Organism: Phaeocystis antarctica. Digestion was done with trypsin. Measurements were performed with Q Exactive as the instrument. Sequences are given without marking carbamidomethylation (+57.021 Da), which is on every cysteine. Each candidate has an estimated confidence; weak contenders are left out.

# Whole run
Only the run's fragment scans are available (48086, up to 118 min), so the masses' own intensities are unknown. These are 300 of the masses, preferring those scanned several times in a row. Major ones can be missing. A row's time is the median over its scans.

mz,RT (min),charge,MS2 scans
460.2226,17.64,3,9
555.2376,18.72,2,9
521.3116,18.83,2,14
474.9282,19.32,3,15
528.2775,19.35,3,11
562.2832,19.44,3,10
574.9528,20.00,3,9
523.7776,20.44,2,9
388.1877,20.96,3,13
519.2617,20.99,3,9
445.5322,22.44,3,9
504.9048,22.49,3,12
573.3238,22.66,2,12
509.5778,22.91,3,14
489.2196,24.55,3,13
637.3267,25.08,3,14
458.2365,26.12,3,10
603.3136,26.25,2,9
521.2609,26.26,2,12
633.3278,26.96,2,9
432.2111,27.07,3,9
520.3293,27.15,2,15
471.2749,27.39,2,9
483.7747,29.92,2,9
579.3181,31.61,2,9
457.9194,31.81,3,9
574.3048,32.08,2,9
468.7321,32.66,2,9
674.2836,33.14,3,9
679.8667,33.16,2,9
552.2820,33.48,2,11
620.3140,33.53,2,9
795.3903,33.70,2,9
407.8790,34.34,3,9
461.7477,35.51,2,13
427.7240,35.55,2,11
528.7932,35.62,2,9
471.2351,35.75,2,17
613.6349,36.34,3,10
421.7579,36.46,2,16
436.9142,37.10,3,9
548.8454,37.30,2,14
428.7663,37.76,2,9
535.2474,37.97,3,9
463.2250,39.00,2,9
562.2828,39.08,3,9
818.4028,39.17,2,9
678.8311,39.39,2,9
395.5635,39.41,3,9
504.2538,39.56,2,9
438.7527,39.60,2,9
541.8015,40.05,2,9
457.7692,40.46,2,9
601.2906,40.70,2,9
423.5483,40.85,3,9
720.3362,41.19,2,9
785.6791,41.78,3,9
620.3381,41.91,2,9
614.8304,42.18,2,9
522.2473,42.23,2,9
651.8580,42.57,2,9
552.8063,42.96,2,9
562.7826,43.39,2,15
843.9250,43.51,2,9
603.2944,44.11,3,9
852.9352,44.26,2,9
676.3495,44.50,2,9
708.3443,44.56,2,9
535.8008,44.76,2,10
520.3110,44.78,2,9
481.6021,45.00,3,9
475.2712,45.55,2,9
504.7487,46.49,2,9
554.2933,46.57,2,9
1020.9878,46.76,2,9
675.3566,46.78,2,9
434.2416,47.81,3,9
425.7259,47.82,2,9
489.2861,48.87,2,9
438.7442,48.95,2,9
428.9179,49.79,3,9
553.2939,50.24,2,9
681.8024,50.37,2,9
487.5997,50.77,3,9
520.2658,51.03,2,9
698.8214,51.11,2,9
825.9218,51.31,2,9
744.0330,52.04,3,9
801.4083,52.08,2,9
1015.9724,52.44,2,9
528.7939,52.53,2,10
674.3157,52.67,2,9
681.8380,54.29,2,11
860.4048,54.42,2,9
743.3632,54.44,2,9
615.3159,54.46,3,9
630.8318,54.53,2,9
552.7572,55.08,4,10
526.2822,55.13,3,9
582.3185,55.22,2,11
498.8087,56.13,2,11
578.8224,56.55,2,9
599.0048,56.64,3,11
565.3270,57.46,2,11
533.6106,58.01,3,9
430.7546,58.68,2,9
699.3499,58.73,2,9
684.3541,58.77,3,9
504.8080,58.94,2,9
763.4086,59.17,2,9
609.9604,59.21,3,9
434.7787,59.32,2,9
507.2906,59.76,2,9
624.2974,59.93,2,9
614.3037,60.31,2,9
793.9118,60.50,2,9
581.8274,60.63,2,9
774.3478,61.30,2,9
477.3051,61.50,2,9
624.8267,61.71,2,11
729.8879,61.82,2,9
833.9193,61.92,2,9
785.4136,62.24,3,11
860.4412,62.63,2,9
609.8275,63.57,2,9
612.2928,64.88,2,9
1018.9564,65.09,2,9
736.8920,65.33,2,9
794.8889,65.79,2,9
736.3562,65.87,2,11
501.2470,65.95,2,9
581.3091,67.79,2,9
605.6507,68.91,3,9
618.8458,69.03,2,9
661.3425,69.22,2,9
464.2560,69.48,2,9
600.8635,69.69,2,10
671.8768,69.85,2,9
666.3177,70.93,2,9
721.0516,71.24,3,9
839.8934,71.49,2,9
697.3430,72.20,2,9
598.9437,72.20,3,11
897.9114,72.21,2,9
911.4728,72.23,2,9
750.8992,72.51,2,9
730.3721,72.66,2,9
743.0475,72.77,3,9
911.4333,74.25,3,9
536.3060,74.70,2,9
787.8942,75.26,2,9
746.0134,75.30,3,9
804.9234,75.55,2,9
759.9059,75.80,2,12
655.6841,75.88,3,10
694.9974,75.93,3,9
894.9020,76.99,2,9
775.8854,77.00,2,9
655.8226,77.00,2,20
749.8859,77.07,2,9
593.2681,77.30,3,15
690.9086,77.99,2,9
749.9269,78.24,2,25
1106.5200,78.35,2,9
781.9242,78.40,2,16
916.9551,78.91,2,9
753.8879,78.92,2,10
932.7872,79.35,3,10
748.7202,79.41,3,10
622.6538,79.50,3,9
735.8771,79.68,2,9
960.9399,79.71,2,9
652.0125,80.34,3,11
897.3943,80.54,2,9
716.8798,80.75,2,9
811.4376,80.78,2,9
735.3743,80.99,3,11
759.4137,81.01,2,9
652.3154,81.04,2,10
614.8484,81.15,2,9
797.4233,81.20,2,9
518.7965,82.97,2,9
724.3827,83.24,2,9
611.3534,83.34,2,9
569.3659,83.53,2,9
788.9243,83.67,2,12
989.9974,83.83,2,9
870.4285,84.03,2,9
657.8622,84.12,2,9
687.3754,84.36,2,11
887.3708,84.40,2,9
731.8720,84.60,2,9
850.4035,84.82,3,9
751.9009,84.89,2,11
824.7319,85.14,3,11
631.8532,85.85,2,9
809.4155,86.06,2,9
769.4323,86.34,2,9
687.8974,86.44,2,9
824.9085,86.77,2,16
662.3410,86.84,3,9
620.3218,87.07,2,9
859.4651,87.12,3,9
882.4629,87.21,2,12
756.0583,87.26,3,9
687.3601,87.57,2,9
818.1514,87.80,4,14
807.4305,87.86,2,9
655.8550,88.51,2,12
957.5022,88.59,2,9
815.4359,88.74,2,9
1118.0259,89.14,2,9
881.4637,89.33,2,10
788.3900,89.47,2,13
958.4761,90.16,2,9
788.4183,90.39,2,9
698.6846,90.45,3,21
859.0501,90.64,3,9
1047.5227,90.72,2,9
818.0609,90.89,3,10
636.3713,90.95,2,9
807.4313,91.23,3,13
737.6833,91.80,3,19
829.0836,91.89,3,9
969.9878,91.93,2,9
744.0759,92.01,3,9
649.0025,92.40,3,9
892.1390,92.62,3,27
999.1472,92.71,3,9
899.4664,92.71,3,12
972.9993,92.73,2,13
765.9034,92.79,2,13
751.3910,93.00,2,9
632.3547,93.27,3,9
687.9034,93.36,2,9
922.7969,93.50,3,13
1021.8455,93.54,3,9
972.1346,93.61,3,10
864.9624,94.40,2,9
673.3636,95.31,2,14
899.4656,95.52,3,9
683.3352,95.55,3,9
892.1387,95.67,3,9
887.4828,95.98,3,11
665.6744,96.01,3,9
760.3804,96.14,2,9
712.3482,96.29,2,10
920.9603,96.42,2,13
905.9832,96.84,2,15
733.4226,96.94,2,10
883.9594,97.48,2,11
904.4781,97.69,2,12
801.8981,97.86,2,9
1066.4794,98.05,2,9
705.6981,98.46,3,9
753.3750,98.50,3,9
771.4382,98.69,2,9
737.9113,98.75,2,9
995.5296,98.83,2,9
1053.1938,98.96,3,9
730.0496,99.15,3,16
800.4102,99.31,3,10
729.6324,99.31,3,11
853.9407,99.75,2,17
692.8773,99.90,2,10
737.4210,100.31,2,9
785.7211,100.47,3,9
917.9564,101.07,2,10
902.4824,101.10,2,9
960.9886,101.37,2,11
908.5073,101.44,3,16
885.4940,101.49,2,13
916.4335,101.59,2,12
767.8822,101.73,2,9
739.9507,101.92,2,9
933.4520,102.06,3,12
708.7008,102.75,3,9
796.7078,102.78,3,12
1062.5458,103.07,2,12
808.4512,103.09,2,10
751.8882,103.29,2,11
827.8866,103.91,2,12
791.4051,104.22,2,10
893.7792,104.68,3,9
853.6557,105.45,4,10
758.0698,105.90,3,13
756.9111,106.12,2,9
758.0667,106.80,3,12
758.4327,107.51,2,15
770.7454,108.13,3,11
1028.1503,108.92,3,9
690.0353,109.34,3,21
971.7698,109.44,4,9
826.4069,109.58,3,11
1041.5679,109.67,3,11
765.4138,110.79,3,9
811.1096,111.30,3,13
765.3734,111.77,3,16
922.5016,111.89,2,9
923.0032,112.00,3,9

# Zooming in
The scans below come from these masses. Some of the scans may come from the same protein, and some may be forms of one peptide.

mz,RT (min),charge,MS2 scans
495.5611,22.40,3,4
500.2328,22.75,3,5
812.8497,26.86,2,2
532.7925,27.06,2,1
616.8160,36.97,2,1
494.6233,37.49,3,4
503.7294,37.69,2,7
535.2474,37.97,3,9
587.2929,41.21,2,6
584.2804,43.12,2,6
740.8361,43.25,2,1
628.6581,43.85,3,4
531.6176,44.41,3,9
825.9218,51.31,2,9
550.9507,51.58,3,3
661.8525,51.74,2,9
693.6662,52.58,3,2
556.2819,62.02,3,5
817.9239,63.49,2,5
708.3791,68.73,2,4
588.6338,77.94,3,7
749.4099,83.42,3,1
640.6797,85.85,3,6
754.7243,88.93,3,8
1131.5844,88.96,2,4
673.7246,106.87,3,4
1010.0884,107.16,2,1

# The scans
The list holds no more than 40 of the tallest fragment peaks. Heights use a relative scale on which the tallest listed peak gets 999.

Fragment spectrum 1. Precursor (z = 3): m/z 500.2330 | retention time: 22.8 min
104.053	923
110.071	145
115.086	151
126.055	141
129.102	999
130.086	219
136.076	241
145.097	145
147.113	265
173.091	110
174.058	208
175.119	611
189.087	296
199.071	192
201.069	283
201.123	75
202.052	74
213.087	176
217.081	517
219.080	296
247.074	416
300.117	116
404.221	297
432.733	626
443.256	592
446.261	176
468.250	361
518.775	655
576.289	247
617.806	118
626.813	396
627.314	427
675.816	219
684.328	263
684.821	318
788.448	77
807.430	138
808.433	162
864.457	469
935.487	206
Possible identities:
  MDTDTAGPYSK(+28.03)ER [85%]
From: Tr-type G domain-containing protein (PANT1444_LOCUS10410, A0A7S0ELL7)
Ion assignments:
104.053,immonium M
136.076,immonium Y
145.097,int(TA-28)
173.091,int(TA)
175.119,y1
189.087,int(DT-28)
199.071,int(DT-18)
217.081,int(DT)
219.080,a2
247.074,b2
404.221,y6^2
432.733,y7^2
443.256,y3-17
468.250,y8^2
518.775,y9^2
576.289,y10^2
617.806,y11-18^2
626.813,y11^2
627.314,y11^2 isotope
675.816,y12-17^2
684.328,y12^2
807.430,y6
864.457,y7
935.487,y8

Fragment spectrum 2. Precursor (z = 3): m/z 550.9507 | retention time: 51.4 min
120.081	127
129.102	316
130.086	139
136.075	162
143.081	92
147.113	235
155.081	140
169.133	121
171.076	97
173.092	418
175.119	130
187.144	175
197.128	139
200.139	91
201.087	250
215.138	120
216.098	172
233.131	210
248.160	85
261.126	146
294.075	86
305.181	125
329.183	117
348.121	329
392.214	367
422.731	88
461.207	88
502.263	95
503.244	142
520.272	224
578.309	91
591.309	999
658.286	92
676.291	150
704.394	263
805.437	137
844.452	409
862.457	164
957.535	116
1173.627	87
Possible identities:
  AEM(+15.99)ITNLGTIAQSGTK [99%]
From: Histidine kinase/HSP90-like ATPase domain-containing protein (PANT1444_LOCUS2762, A0A6T7NR60)
Ion assignments:
129.102,y1-18
130.086,y1-17
147.113,y1
173.092,a2
187.144,int(IT-28)
197.128,int(IT-18)
201.087,b2
215.138,int(IT)
216.098,int(TN)
233.131,int(M(+15.99)I-28)
248.160,y2
261.126,int(M(+15.99)I)
305.181,y3
329.183,int(ITN)
348.121,b3
392.214,y4
422.731,y9-18^2
461.207,b4
502.263,y5-18
503.244,y5-17
520.272,y5
591.309,y6
658.286,b6-18
676.291,b6
704.394,y7
805.437,y8
844.452,y9-18
862.457,y9
957.535,y10-18

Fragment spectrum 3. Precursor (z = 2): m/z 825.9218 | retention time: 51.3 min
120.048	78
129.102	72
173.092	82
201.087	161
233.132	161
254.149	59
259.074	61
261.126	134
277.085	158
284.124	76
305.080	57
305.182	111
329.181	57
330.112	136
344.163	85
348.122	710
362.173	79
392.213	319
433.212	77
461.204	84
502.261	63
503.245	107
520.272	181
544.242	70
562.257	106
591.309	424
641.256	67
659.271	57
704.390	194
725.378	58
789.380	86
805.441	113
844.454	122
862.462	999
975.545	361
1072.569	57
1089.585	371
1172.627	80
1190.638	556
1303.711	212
The same neutral mass as scan 2, in a different charge state and at about the same time. Shared peaks include scan 2's b4, y3, y4, y5, y6, y7, y8 and y9.
Possible identities:
  AEM(+15.99)ITNLGTIAQSGTK [99%]
From: Histidine kinase/HSP90-like ATPase domain-containing protein (PANT1444_LOCUS2762, A0A6T7NR60)
Ion assignments:
129.102,y1-18
173.092,a2
201.087,b2
233.132,int(M(+15.99)I-28)
259.074,int(EM(+15.99)-18)
261.126,int(M(+15.99)I)
277.085,int(EM(+15.99))
284.124,b3-64
305.182,y3
329.181,int(ITN)
330.112,b3-18
344.163,int(M(+15.99)IT-18)
348.122,b3
362.173,int(M(+15.99)IT)
392.213,y4
433.212,a4
461.204,b4
502.261,y5-18
503.245,y5-17
520.272,y5
544.242,b5-18
562.257,b5
591.309,y6
659.271,b6-17
704.390,y7
725.378,b7-64
789.380,b7
805.441,y8
844.454,y9-18
862.462,y9
975.545,y10
1072.569,y11-17
1089.585,y11
1172.627,y12-18
1190.638,y12
1303.711,y13

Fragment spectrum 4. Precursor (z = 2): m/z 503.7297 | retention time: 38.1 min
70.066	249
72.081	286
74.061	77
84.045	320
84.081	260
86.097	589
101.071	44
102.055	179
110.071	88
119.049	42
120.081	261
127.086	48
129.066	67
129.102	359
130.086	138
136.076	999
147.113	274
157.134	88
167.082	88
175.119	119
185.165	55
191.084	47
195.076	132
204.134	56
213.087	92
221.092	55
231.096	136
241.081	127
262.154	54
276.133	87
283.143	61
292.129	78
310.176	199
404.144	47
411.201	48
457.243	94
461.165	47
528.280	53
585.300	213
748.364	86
Possible identities:
  EEYGAFYK [99%]
From: Histidine kinase/HSP90-like ATPase domain-containing protein (PANT1444_LOCUS2762, A0A6T7NR60)
Ion assignments:
84.045,immonium E-18
84.081,immonium K-17
101.071,int(GA-28)
102.055,a1
120.081,immonium F
129.066,int(GA)
129.102,y1-18
130.086,y1-17
136.076,immonium Y
147.113,y1
221.092,int(YG)
231.096,a2
241.081,b2-18
276.133,int(GAF)
292.129,int(YGA)
310.176,y2
404.144,b3-18
457.243,y3
461.165,b4-18
528.280,y4
585.300,y5
748.364,y6

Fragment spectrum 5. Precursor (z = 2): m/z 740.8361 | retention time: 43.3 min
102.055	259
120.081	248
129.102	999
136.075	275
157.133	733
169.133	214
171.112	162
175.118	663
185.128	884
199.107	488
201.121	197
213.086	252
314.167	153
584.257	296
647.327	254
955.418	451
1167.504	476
Possible identities:
  AIEPDSGECAYLR [90%]
From: C2 domain-containing protein (PANT1444_LOCUS20976, A0A7S0I5B6)
Ion assignments:
102.055,immonium E
136.075,immonium Y
157.133,a2
175.118,y1
185.128,b2
213.086,int(PD)
314.167,b3
584.257,y10^2
955.418,y8
1167.504,y10

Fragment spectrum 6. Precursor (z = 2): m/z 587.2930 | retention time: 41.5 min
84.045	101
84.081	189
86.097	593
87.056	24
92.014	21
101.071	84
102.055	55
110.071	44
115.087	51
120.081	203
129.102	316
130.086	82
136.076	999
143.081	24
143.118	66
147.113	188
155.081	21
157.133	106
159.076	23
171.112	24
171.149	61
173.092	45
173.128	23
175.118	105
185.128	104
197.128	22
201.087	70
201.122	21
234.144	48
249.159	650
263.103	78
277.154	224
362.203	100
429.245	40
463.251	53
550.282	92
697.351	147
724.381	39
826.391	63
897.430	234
Possible identities:
  YLAEFSTGASK [99%]
From: 14-3-3 domain-containing protein (PANT1444_LOCUS8585, A0A7S0HLR5)
Ion assignments:
84.045,immonium E-18
84.081,immonium K-17
86.097,immonium L/I
102.055,immonium E
120.081,immonium F
129.102,y1-18
130.086,y1-17
136.076,immonium Y
147.113,y1
157.133,int(LA-28)
159.076,int(TG)
173.092,int(AE-28)
185.128,int(LA)
201.087,int(AE)
234.144,y2
249.159,a2
277.154,b2
362.203,y4
463.251,y5
550.282,y6
697.351,y7
826.391,y8
897.430,y9

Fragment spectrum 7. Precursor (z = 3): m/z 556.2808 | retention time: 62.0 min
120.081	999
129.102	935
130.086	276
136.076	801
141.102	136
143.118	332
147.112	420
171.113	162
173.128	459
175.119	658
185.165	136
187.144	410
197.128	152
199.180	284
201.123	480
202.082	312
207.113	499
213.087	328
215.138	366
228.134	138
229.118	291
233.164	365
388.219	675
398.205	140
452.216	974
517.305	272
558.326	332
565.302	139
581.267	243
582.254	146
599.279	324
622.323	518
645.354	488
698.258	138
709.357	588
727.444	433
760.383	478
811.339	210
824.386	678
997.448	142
Possible identities:
  SNNSLTIIDSGIGM(+15.99)TK [90%]
From: Histidine kinase/HSP90-like ATPase domain-containing protein (PANT1444_LOCUS2762, A0A6T7NR60)
Ion assignments:
129.102,y1-18
130.086,y1-17
147.112,y1
202.082,b2
228.134,int(GIG)
388.219,y4-64
452.216,y4
558.326,y6-64
565.302,y5
599.279,b6-18
622.323,y6
645.354,y7-64
709.357,y7
760.383,y8-64
824.386,y8

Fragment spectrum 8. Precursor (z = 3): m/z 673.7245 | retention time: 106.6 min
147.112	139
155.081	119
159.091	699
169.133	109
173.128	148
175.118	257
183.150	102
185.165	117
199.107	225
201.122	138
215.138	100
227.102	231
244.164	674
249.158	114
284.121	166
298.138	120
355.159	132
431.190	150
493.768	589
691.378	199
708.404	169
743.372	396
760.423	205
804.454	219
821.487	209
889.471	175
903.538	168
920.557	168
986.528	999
Possible identities:
  GPLNVGAVLVLPEGFQLAPK [90%]
From: Cytochrome f (petA, G9FI52)
Ion assignments:
147.112,y1
155.081,b2
199.107,int(PE-28)
227.102,int(PE)
244.164,y2
284.121,int(PEG)
431.190,int(PEGF)
493.768,y9^2
691.378,b8-17
708.404,b8
760.423,y7
804.454,b9-17
821.487,b9
889.471,y8
903.538,b10-17
920.557,b10
986.528,y9

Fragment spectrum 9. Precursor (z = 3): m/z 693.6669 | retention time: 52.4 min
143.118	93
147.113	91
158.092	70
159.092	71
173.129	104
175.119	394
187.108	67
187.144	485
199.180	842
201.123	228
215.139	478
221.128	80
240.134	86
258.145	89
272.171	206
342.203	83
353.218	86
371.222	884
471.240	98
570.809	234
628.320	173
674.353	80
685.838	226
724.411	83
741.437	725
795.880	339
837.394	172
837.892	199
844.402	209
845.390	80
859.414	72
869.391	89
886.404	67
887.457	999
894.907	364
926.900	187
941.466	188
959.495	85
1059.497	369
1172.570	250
Possible identities:
  LIDM(+15.99)GYDDVANDPEALRR [90%]
From: 2-isopropylmalate synthase (PANT1444_LOCUS5133, A0A7S0E825)
Ion assignments:
158.092,y1-17
175.119,y1
199.180,a2
342.203,b3
371.222,y6^2
570.809,y10^2
628.320,y11^2
685.838,y12^2
724.411,y6-17
741.437,y6
795.880,y14^2
837.394,y15-64^2
837.892,y15-64^2 isotope
869.391,y15^2
894.907,y16-64^2
926.900,y16^2

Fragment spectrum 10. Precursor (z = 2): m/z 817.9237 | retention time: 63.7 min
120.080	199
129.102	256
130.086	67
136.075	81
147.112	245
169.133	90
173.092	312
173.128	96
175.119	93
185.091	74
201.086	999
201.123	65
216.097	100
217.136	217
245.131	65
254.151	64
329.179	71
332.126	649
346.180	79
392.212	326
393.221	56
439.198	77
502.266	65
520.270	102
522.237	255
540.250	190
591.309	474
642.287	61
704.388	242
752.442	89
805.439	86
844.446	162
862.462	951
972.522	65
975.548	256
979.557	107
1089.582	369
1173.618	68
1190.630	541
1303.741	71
Against scan 3, this peptide measures about 16.00 Da lighter. Shared peaks include that scan's y5, y6, y7, y8, y9, y10, y11 and y12. Moved by the same mass: that scan's b3 to 332.126.
Possible identities:
  AEMITNLGTIAQSGTK [99%]
From: Histidine kinase/HSP90-like ATPase domain-containing protein (PANT1444_LOCUS2762, A0A6T7NR60)
Ion assignments:
129.102,y1-18
130.086,y1-17
147.112,y1
173.092,a2
201.086,b2
216.097,int(TN)
217.136,int(MI-28)
245.131,int(MI)
329.179,int(ITN)
332.126,b3
346.180,int(MIT)
392.212,y4
502.266,y5-18
520.270,y5
591.309,y6
642.287,b6-18
704.388,y7
805.439,y8
844.446,y9-18
862.462,y9
975.548,y10
1089.582,y11
1173.618,y12-17
1190.630,y12

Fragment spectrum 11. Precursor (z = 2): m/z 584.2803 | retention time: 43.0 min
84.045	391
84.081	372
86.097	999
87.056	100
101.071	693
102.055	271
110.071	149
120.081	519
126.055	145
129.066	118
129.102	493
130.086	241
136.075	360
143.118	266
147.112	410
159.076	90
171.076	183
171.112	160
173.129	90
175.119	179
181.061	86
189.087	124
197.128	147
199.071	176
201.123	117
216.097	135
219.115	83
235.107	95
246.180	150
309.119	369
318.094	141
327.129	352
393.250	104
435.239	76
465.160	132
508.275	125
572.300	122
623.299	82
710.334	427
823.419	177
Possible identities:
  ESQLSDDFVK [99%]
From: 2-isopropylmalate synthase (PANT1444_LOCUS5133, A0A7S0E825)
Ion assignments:
84.045,immonium E-18
84.081,immonium K-17
86.097,immonium L/I
101.071,immonium Q
102.055,a1
120.081,immonium F
129.102,y1-18
130.086,y1-17
147.112,y1
173.129,int(LS-28)
189.087,a2
199.071,b2-18
201.123,int(LS)
216.097,int(SQ)
246.180,y2
318.094,int(SDD)
327.129,b3-18
393.250,y3
465.160,int(SDDF)
508.275,y4
623.299,y5
710.334,y6
823.419,y7

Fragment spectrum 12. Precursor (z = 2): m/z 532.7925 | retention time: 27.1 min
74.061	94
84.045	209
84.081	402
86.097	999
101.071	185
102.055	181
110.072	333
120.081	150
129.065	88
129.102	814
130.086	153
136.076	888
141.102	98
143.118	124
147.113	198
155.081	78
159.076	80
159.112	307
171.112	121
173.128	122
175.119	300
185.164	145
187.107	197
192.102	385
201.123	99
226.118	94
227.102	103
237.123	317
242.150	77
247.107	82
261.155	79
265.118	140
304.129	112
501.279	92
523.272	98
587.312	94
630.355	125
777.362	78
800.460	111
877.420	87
Possible identities:
  YTGIAVQANK [90%]
From: 2-isopropylmalate synthase (PANT1444_LOCUS5133, A0A7S0E825)
Ion assignments:
74.061,immonium T
84.045,immonium Q-17
84.081,immonium K-17
86.097,immonium L/I
101.071,immonium Q
129.102,y1-18
130.086,y1-17
136.076,immonium Y
147.113,y1
237.123,a2
242.150,int(GIA)
247.107,b2-18
261.155,y2
265.118,b2
304.129,b3-18
587.312,b6-18
630.355,y6
800.460,y8

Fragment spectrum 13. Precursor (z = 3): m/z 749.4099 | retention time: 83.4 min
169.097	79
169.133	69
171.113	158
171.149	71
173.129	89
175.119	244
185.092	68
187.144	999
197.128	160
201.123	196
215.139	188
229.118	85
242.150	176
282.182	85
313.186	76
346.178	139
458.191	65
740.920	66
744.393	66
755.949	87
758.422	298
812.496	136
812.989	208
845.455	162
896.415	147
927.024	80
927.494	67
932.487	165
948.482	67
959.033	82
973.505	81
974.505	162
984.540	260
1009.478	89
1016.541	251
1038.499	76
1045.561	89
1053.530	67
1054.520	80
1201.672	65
Possible identities: no peptide assigned

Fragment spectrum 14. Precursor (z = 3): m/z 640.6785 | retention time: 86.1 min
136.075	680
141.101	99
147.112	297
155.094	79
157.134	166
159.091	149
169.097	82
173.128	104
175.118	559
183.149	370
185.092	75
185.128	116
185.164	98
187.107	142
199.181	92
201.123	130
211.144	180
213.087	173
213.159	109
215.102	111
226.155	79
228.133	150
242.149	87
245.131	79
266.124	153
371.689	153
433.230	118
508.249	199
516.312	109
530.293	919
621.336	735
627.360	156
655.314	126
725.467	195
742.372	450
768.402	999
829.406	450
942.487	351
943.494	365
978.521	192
Possible identities:
  HQEIIFPILSPDPATNK [99%]
From: Cytochrome f (petA, G9FI52)
Ion assignments:
141.101,int(PA-28)
147.112,y1
169.097,int(PA)
173.128,int(LS-28)
183.149,int(PI-28)
185.092,int(SP)
201.123,int(LS)
211.144,int(PI)
213.087,int(PD)
266.124,b2
371.689,y7^2
433.230,b7^2
508.249,b4
530.293,y5
621.336,b5
742.372,y7
768.402,b6
829.406,y8
942.487,y9
943.494,y9 isotope

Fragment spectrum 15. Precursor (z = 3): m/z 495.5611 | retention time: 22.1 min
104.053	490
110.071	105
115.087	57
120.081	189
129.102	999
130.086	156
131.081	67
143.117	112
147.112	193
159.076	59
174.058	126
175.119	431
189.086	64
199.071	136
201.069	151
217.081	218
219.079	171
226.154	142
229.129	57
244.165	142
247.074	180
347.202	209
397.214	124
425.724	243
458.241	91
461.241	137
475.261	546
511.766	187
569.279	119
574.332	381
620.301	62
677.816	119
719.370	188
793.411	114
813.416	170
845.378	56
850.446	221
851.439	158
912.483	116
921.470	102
Possible identities:
  MDTDTAGPYSK(+14.02)ER [50%]
  MDTDTAGPYSKE(+14.02)R [35%]
From: Tr-type G domain-containing protein (PANT1444_LOCUS10410, A0A7S0ELL7)
Ion assignments (top candidate):
104.053,immonium M
175.119,y1
219.079,a2
247.074,b2
397.214,y6^2
425.724,y7^2
461.241,y8^2
511.766,y9^2
569.279,y10^2
793.411,y6
850.446,y7
921.470,y8

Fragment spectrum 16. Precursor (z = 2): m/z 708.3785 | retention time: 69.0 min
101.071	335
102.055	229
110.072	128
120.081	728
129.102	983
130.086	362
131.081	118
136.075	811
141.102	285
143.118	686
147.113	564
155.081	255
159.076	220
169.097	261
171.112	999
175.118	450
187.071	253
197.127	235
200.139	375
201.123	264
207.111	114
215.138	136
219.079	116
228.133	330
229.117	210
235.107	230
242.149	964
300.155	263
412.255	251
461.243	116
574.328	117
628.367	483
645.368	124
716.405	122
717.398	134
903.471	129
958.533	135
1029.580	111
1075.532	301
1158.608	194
Possible identities:
  SAVEAELAAIQASR [90%]
From: Uncharacterized protein (PANT1444_LOCUS19969, A0A7S0I339)
Ion assignments:
101.071,immonium Q
102.055,immonium E
131.081,a2
159.076,b2
175.118,y1
461.243,y4
574.328,y5
645.368,y6
716.405,y7
958.533,y9
1029.580,y10
1158.608,y11

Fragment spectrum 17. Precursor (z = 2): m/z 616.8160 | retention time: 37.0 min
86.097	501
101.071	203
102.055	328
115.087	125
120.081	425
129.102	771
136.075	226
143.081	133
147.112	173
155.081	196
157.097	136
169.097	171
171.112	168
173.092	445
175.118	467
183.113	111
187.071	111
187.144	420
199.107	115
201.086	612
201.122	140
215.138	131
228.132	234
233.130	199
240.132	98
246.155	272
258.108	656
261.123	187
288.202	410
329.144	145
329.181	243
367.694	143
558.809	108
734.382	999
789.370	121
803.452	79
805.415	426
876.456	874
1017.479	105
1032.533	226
Possible identities:
  AEGVAAPYVEAR [99%]
From: Band 7 domain-containing protein (PANT1444_LOCUS6612, A0A7S0EDM3)
Ion assignments:
102.055,immonium E
115.087,int(AA-28)
129.102,int(GV-28)
136.075,immonium Y
143.081,int(AA)
157.097,int(GV)
169.097,int(AP)
171.112,int(VA)
173.092,a2
175.118,y1
187.071,int(EG)
201.086,b2
228.132,int(GVA)
240.132,int(AAP)
246.155,y2
258.108,b3
261.123,int(PY)
367.694,y6^2
734.382,y6
805.415,y7
876.456,y8

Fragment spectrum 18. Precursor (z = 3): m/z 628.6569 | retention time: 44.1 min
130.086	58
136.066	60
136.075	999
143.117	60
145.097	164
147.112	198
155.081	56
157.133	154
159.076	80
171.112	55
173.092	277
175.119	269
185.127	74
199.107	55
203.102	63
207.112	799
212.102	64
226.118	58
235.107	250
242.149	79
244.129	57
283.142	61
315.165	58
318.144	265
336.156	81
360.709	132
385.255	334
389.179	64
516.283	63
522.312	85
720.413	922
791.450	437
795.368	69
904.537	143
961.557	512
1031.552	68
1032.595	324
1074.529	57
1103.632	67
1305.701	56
Possible identities:
  AYTAATDSAAGLAPTHPIR [99%]
From: 14-3-3 domain-containing protein (PANT1444_LOCUS8585, A0A7S0HLR5)
Ion assignments:
136.075,immonium Y
143.117,int(GL-28)
145.097,int(TA-28)
155.081,int(TA-18)
157.133,int(LA-28)
159.076,int(SA)
171.112,int(GL)
173.092,int(TA)
175.119,y1
185.127,int(LA)
199.107,int(PT)
207.112,a2
226.118,int(TAA-18)
235.107,b2
242.149,int(AGL)
244.129,int(TAA)
318.144,b3-18
336.156,b3
360.709,y6^2
385.255,y3
389.179,b4-18
522.312,y4
720.413,y6
791.450,y7
904.537,y8
961.557,y9
1032.595,y10
1103.632,y11
1305.701,y13

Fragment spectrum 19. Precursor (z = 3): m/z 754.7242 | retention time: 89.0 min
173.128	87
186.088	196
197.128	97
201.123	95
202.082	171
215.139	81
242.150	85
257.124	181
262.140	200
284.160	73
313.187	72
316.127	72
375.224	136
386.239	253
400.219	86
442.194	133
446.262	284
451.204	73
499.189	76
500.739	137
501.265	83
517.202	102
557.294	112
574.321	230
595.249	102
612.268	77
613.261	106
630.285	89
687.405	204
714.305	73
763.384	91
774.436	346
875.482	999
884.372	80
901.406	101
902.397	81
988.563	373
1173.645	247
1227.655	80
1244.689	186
Possible identities:
  SNNNSITSTVAGQITSIQALDK [99%]
From: Cytochrome f (petA, G9FI52)
Ion assignments:
173.128,int(SI-28)
186.088,int(GQ)
197.128,int(IT-18)
201.123,int(SI)
202.082,b2
215.139,int(IT)
242.150,int(QI)
257.124,int(AGQ)
262.140,y2
313.187,int(IQA)
316.127,b3
375.224,y3
400.219,int(GQIT)
446.262,y4
499.189,b5-18
517.202,b5
557.294,y5-17
574.321,y5
612.268,b6-18
613.261,b6-17
630.285,b6
687.405,y6
714.305,b7-17
774.436,y7
875.482,y8
901.406,b9-18
988.563,y9
1173.645,y11
1227.655,y12-17
1244.689,y12

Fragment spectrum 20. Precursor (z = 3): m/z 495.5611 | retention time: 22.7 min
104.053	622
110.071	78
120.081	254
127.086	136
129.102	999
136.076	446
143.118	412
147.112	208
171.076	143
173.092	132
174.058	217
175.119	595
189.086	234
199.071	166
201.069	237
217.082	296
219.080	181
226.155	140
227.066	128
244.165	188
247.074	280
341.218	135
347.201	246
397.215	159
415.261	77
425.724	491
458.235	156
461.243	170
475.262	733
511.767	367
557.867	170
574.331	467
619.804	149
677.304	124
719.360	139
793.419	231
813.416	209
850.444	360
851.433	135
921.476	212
Possible identities:
  MDTDTAGPYSK(+14.02)ER [50%]
  MDTDTAGPYSKE(+14.02)R [35%]
From: Tr-type G domain-containing protein (PANT1444_LOCUS10410, A0A7S0ELL7)
Ion assignments (top candidate):
104.053,immonium M
136.076,immonium Y
175.119,y1
219.080,a2
247.074,b2
397.215,y6^2
425.724,y7^2
461.243,y8^2
511.767,y9^2
619.804,y11^2
793.419,y6
850.444,y7
921.476,y8

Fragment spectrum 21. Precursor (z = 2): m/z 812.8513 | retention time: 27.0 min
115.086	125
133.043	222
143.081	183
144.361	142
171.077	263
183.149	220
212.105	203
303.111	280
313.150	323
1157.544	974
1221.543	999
Possible identities:
  AACTPIADSDATM(+15.99)ER [60%]
From: C2 domain-containing protein (PANT1444_LOCUS20976, A0A7S0I5B6), if the peptide is right
Ion assignments:
115.086,a2
133.043,immonium C(cam)
143.081,b2
303.111,b3
1157.544,y11-64
1221.543,y11

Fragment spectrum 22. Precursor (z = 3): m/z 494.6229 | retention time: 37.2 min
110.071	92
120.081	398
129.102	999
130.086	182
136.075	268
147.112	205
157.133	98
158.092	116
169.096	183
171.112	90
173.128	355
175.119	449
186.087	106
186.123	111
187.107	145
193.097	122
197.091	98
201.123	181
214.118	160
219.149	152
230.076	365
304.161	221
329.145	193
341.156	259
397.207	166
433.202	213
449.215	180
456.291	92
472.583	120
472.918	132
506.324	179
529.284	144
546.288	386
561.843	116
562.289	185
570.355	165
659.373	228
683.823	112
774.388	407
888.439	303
Possible identities: none found

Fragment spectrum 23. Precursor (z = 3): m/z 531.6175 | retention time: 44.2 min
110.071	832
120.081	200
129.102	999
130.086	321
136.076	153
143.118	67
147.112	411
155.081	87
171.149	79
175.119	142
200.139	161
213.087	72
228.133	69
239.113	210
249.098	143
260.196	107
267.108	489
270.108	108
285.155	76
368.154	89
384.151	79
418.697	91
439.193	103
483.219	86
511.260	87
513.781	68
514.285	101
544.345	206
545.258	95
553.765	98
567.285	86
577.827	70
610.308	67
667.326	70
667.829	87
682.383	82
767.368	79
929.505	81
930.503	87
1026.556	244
Possible identities:
  HETAKPGDNVGLNIK [99%]
From: Tr-type G domain-containing protein (PANT1444_LOCUS10410, A0A7S0ELL7)
Ion assignments:
110.071,immonium H
129.102,y1-18
130.086,y1-17
147.112,y1
155.081,int(PG)
200.139,int(AK)
228.133,int(LN)
239.113,a2
249.098,b2-18
260.196,y2
267.108,b2
270.108,int(PGD)
285.155,int(GLN)
368.154,b3
384.151,int(PGDN)
418.697,b8^2
439.193,b4
483.219,int(PGDNV)
513.781,y10^2
544.345,y5
553.765,b11^2
567.285,b5
577.827,y11^2
610.308,b12^2
667.326,b13^2
667.829,b13^2 isotope
929.505,y9
930.503,y9 isotope
1026.556,y10

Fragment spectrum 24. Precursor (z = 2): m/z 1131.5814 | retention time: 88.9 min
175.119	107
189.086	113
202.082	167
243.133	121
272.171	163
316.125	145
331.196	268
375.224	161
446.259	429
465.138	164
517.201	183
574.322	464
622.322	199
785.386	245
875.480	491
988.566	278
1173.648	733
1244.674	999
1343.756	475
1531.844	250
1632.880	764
Same neutral mass as scan 19, at another charge and at about the same time. Recurring here: scan 19's b5, y3, y4, y5, y8, y9, y11 and y12.
Possible identities:
  SNNNSITSTVAGQITSIQALDK [99%]
From: Cytochrome f (petA, G9FI52)
Ion assignments:
189.086,int(TS)
202.082,b2
316.125,b3
375.224,y3
446.259,y4
517.201,b5
574.322,y5
875.480,y8
988.566,y9
1173.648,y11
1244.674,y12
1343.756,y13
1531.844,y15
1632.880,y16

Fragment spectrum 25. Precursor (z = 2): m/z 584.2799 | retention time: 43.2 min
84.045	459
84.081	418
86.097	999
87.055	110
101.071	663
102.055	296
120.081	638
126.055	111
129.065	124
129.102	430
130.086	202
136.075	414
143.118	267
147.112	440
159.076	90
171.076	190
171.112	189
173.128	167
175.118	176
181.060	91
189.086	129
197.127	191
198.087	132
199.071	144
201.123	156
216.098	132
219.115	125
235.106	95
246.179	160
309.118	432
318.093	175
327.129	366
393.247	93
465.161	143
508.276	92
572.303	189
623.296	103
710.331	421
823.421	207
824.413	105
Same precursor as scan 11 and at about the same time. The peaks in common include scan 11's y1, y2, y3, y4, y5, y6 and y7.
Possible identities:
  ESQLSDDFVK [99%]
From: 2-isopropylmalate synthase (PANT1444_LOCUS5133, A0A7S0E825)
Ion assignments:
84.045,immonium E-18
84.081,immonium K-17
86.097,immonium L/I
101.071,immonium Q
102.055,a1
120.081,immonium F
129.102,y1-18
130.086,y1-17
147.112,y1
173.128,int(LS-28)
189.086,a2
198.087,int(SQ-18)
199.071,b2-18
201.123,int(LS)
216.098,int(SQ)
246.179,y2
318.093,int(SDD)
327.129,b3-18
393.247,y3
465.161,int(SDDF)
508.276,y4
623.296,y5
710.331,y6
823.421,y7

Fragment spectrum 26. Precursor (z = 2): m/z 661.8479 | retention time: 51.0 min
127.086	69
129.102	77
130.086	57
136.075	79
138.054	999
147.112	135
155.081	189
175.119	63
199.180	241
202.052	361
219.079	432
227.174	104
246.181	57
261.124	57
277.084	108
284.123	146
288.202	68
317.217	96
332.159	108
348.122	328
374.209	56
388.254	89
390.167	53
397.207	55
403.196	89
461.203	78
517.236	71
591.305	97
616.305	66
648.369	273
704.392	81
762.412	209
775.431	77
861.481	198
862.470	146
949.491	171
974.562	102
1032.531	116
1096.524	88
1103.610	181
Possible identities:
  IIM(+15.99)SSALSSELR [90%]
From: KOW domain-containing protein (PANT1444_LOCUS5084, A0A7S0HHD8)
Ion assignments:
175.119,y1
199.180,a2
227.174,b2
288.202,y2
374.209,b3
591.305,y5
704.392,y6
775.431,y7
949.491,y9
1032.531,y10-64
1096.524,y10
Another precursor seems to contribute: AM(+15.99)ELVNPYAAVK/2 at m/z 661.34, with y1 147.112, b2 219.079, y2 246.181, y3 317.217, b3 348.122, y4 388.254, b4 461.203, y6 648.369, y7 762.412, y8 861.481, y9 974.562, y10 1103.610

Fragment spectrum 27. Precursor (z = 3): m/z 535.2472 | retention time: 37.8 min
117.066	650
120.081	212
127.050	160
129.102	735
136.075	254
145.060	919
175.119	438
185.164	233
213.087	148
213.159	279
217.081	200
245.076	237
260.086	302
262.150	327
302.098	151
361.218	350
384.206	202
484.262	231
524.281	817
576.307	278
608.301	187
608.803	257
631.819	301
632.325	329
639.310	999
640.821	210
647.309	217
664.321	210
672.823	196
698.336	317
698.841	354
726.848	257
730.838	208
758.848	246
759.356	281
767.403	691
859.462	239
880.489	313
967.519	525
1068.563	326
Possible identities:
  SGDEM(+15.99)TSLKDYVSR [99%]
From: Histidine kinase/HSP90-like ATPase domain-containing protein (PANT1444_LOCUS2762, A0A6T7NR60)
Ion assignments:
117.066,a2
127.050,b2-18
136.075,immonium Y
145.060,b2
175.119,y1
217.081,int(DE-28)
245.076,int(DE)
260.086,b3
262.150,y2
302.098,int(GDE)
361.218,y3
384.206,y6^2
484.262,y8^2
524.281,y4
576.307,y10-64^2
608.301,y10^2
608.803,y10^2 isotope
639.310,y5
672.823,y11^2
726.848,y13-64^2
758.848,y13^2
759.356,y13^2 isotope
767.403,y6
880.489,y7
967.519,y8
1068.563,y9

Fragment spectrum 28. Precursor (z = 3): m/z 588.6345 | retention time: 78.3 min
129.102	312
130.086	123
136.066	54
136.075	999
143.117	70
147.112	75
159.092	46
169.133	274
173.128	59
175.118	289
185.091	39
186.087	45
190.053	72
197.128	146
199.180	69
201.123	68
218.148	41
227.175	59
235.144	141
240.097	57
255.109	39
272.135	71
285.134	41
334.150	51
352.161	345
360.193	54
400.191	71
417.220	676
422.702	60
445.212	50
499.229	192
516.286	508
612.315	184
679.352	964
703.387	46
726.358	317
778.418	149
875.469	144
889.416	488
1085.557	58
Possible identities:
  DVHFLNYPVYVGANR [99%]
From: Cytochrome f (petA, G9FI52)
Ion assignments:
136.075,immonium Y
169.133,int(PV-28)
175.118,y1
186.087,int(AN)
197.128,int(PV)
272.135,y2-17
285.134,int(HF)
334.150,b3-18
352.161,b3
360.193,y3
400.191,y4-17
417.220,y4
445.212,b7^2
499.229,b4
516.286,y5
612.315,b5
679.352,y6
726.358,b6
778.418,y7
875.469,y8
889.416,b7

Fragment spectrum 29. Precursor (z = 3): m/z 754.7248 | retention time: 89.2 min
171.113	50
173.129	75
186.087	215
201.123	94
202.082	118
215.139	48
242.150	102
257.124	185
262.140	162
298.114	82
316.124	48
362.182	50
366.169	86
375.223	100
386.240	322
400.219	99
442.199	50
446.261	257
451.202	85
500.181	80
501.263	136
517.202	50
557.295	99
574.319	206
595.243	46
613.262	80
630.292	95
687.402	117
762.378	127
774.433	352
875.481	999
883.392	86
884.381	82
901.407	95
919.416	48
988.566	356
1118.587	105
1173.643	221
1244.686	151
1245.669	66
Same precursor as scan 19 and at about the same time. The peaks in common include scan 19's y4, y5, y6, y7, y8, y9, y11 and y12.
Possible identities:
  SNNNSITSTVAGQITSIQALDK [99%]
From: Cytochrome f (petA, G9FI52)
Ion assignments:
171.113,int(VA)
173.129,int(SI-28)
186.087,int(GQ)
201.123,int(SI)
202.082,b2
215.139,int(IT)
242.150,int(QI)
257.124,int(AGQ)
262.140,y2
298.114,b3-18
316.124,b3
375.223,y3
400.219,int(GQIT)
446.261,y4
517.202,b5
557.295,y5-17
574.319,y5
613.262,b6-17
630.292,b6
687.402,y6
774.433,y7
875.481,y8
901.407,b9-18
919.416,b9
988.566,y9
1173.643,y11
1244.686,y12

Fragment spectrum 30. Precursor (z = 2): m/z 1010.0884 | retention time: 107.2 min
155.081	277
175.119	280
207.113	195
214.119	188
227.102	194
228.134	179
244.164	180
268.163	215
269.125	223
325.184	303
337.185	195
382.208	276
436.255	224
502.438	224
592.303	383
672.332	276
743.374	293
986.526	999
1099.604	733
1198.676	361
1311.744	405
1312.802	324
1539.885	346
The same neutral mass as scan 8, in a different charge state. The peaks in common include scan 8's b2, y2 and y9.
Possible identities:
  GPLNVGAVLVLPEGFQLAPK [90%]
From: Cytochrome f (petA, G9FI52)
Ion assignments:
155.081,b2
214.119,int(NV)
227.102,int(PE)
228.134,int(LN)
244.164,y2
268.163,b3
325.184,int(PLN)
382.208,b4
592.303,b7-17
672.332,int(PEGFQL)
986.526,y9
1099.604,y10
1198.676,y11
1311.744,y12

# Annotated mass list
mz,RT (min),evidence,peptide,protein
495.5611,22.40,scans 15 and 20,MDTDTAGPYSK(+14.02)ER (site uncertain),Tr-type G domain-containing protein (A0A7S0ELL7)
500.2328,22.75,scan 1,MDTDTAGPYSK(+28.03)ER,Tr-type G domain-containing protein (A0A7S0ELL7)
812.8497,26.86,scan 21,AACTPIADSDATM(+15.99)ER (uncertain),"C2 domain-containing protein (A0A7S0I5B6), if the peptide is right"
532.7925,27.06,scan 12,YTGIAVQANK,2-isopropylmalate synthase (A0A7S0E825)
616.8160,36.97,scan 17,AEGVAAPYVEAR,Band 7 domain-containing protein (A0A7S0EDM3)
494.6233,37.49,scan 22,unknown,-
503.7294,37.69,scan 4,EEYGAFYK,Histidine kinase/HSP90-like ATPase domain-containing protein (A0A6T7NR60)
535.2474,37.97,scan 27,SGDEM(+15.99)TSLKDYVSR,Histidine kinase/HSP90-like ATPase domain-containing protein (A0A6T7NR60)
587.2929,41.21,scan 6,YLAEFSTGASK,14-3-3 domain-containing protein (A0A7S0HLR5)
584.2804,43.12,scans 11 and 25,ESQLSDDFVK,2-isopropylmalate synthase (A0A7S0E825)
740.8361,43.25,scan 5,AIEPDSGECAYLR,C2 domain-containing protein (A0A7S0I5B6)
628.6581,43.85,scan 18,AYTAATDSAAGLAPTHPIR,14-3-3 domain-containing protein (A0A7S0HLR5)
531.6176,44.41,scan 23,HETAKPGDNVGLNIK,Tr-type G domain-containing protein (A0A7S0ELL7)
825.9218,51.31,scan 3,AEM(+15.99)ITNLGTIAQSGTK,Histidine kinase/HSP90-like ATPase domain-containing protein (A0A6T7NR60)
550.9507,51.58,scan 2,AEM(+15.99)ITNLGTIAQSGTK,Histidine kinase/HSP90-like ATPase domain-containing protein (A0A6T7NR60)
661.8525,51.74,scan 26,IIM(+15.99)SSALSSELR,KOW domain-containing protein (A0A7S0HHD8)
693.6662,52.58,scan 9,LIDM(+15.99)GYDDVANDPEALRR,2-isopropylmalate synthase (A0A7S0E825)
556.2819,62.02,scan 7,SNNSLTIIDSGIGM(+15.99)TK,Histidine kinase/HSP90-like ATPase domain-containing protein (A0A6T7NR60)
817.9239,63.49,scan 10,AEMITNLGTIAQSGTK,Histidine kinase/HSP90-like ATPase domain-containing protein (A0A6T7NR60)
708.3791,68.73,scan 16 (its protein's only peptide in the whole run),SAVEAELAAIQASR,Uncharacterized protein (A0A7S0I339) (rests on one peptide)
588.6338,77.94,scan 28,DVHFLNYPVYVGANR,petA
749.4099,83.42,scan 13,unknown,-
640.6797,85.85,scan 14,HQEIIFPILSPDPATNK,petA
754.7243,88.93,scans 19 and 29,SNNNSITSTVAGQITSIQALDK,petA
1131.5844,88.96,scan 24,SNNNSITSTVAGQITSIQALDK,petA
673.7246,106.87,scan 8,GPLNVGAVLVLPEGFQLAPK,petA
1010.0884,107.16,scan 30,GPLNVGAVLVLPEGFQLAPK,petA

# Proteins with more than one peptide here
- Scans 1, 15, 20 and 23: 2 peptides of Tr-type G domain-containing protein (PANT1444_LOCUS10410, A0A7S0ELL7). These scans cover residues 163-175 and 320-334 of its 479 residues.
- Scans 2, 3, 4, 7, 10 and 27: 4 peptides of Histidine kinase/HSP90-like ATPase domain-containing protein (PANT1444_LOCUS2762, A0A6T7NR60). These scans cover residues 73-104, 286-293 and 450-463 of its 707 residues.
- Scans 6 and 18: 2 peptides of 14-3-3 domain-containing protein (PANT1444_LOCUS8585, A0A7S0HLR5). These scans cover residues 123-133 and 143-161 of its 228 residues.
- Scans 8, 14, 19, 24, 28, 29 and 30: 4 peptides of Cytochrome f (petA, G9FI52). These scans cover residues 96-115, 152-183 and 195-216 of its 313 residues.
- Scans 9, 11, 12 and 25: 3 peptides of 2-isopropylmalate synthase (PANT1444_LOCUS5133, A0A7S0E825). These scans cover residues 329-338, 393-410 and 558-567 of its 612 residues.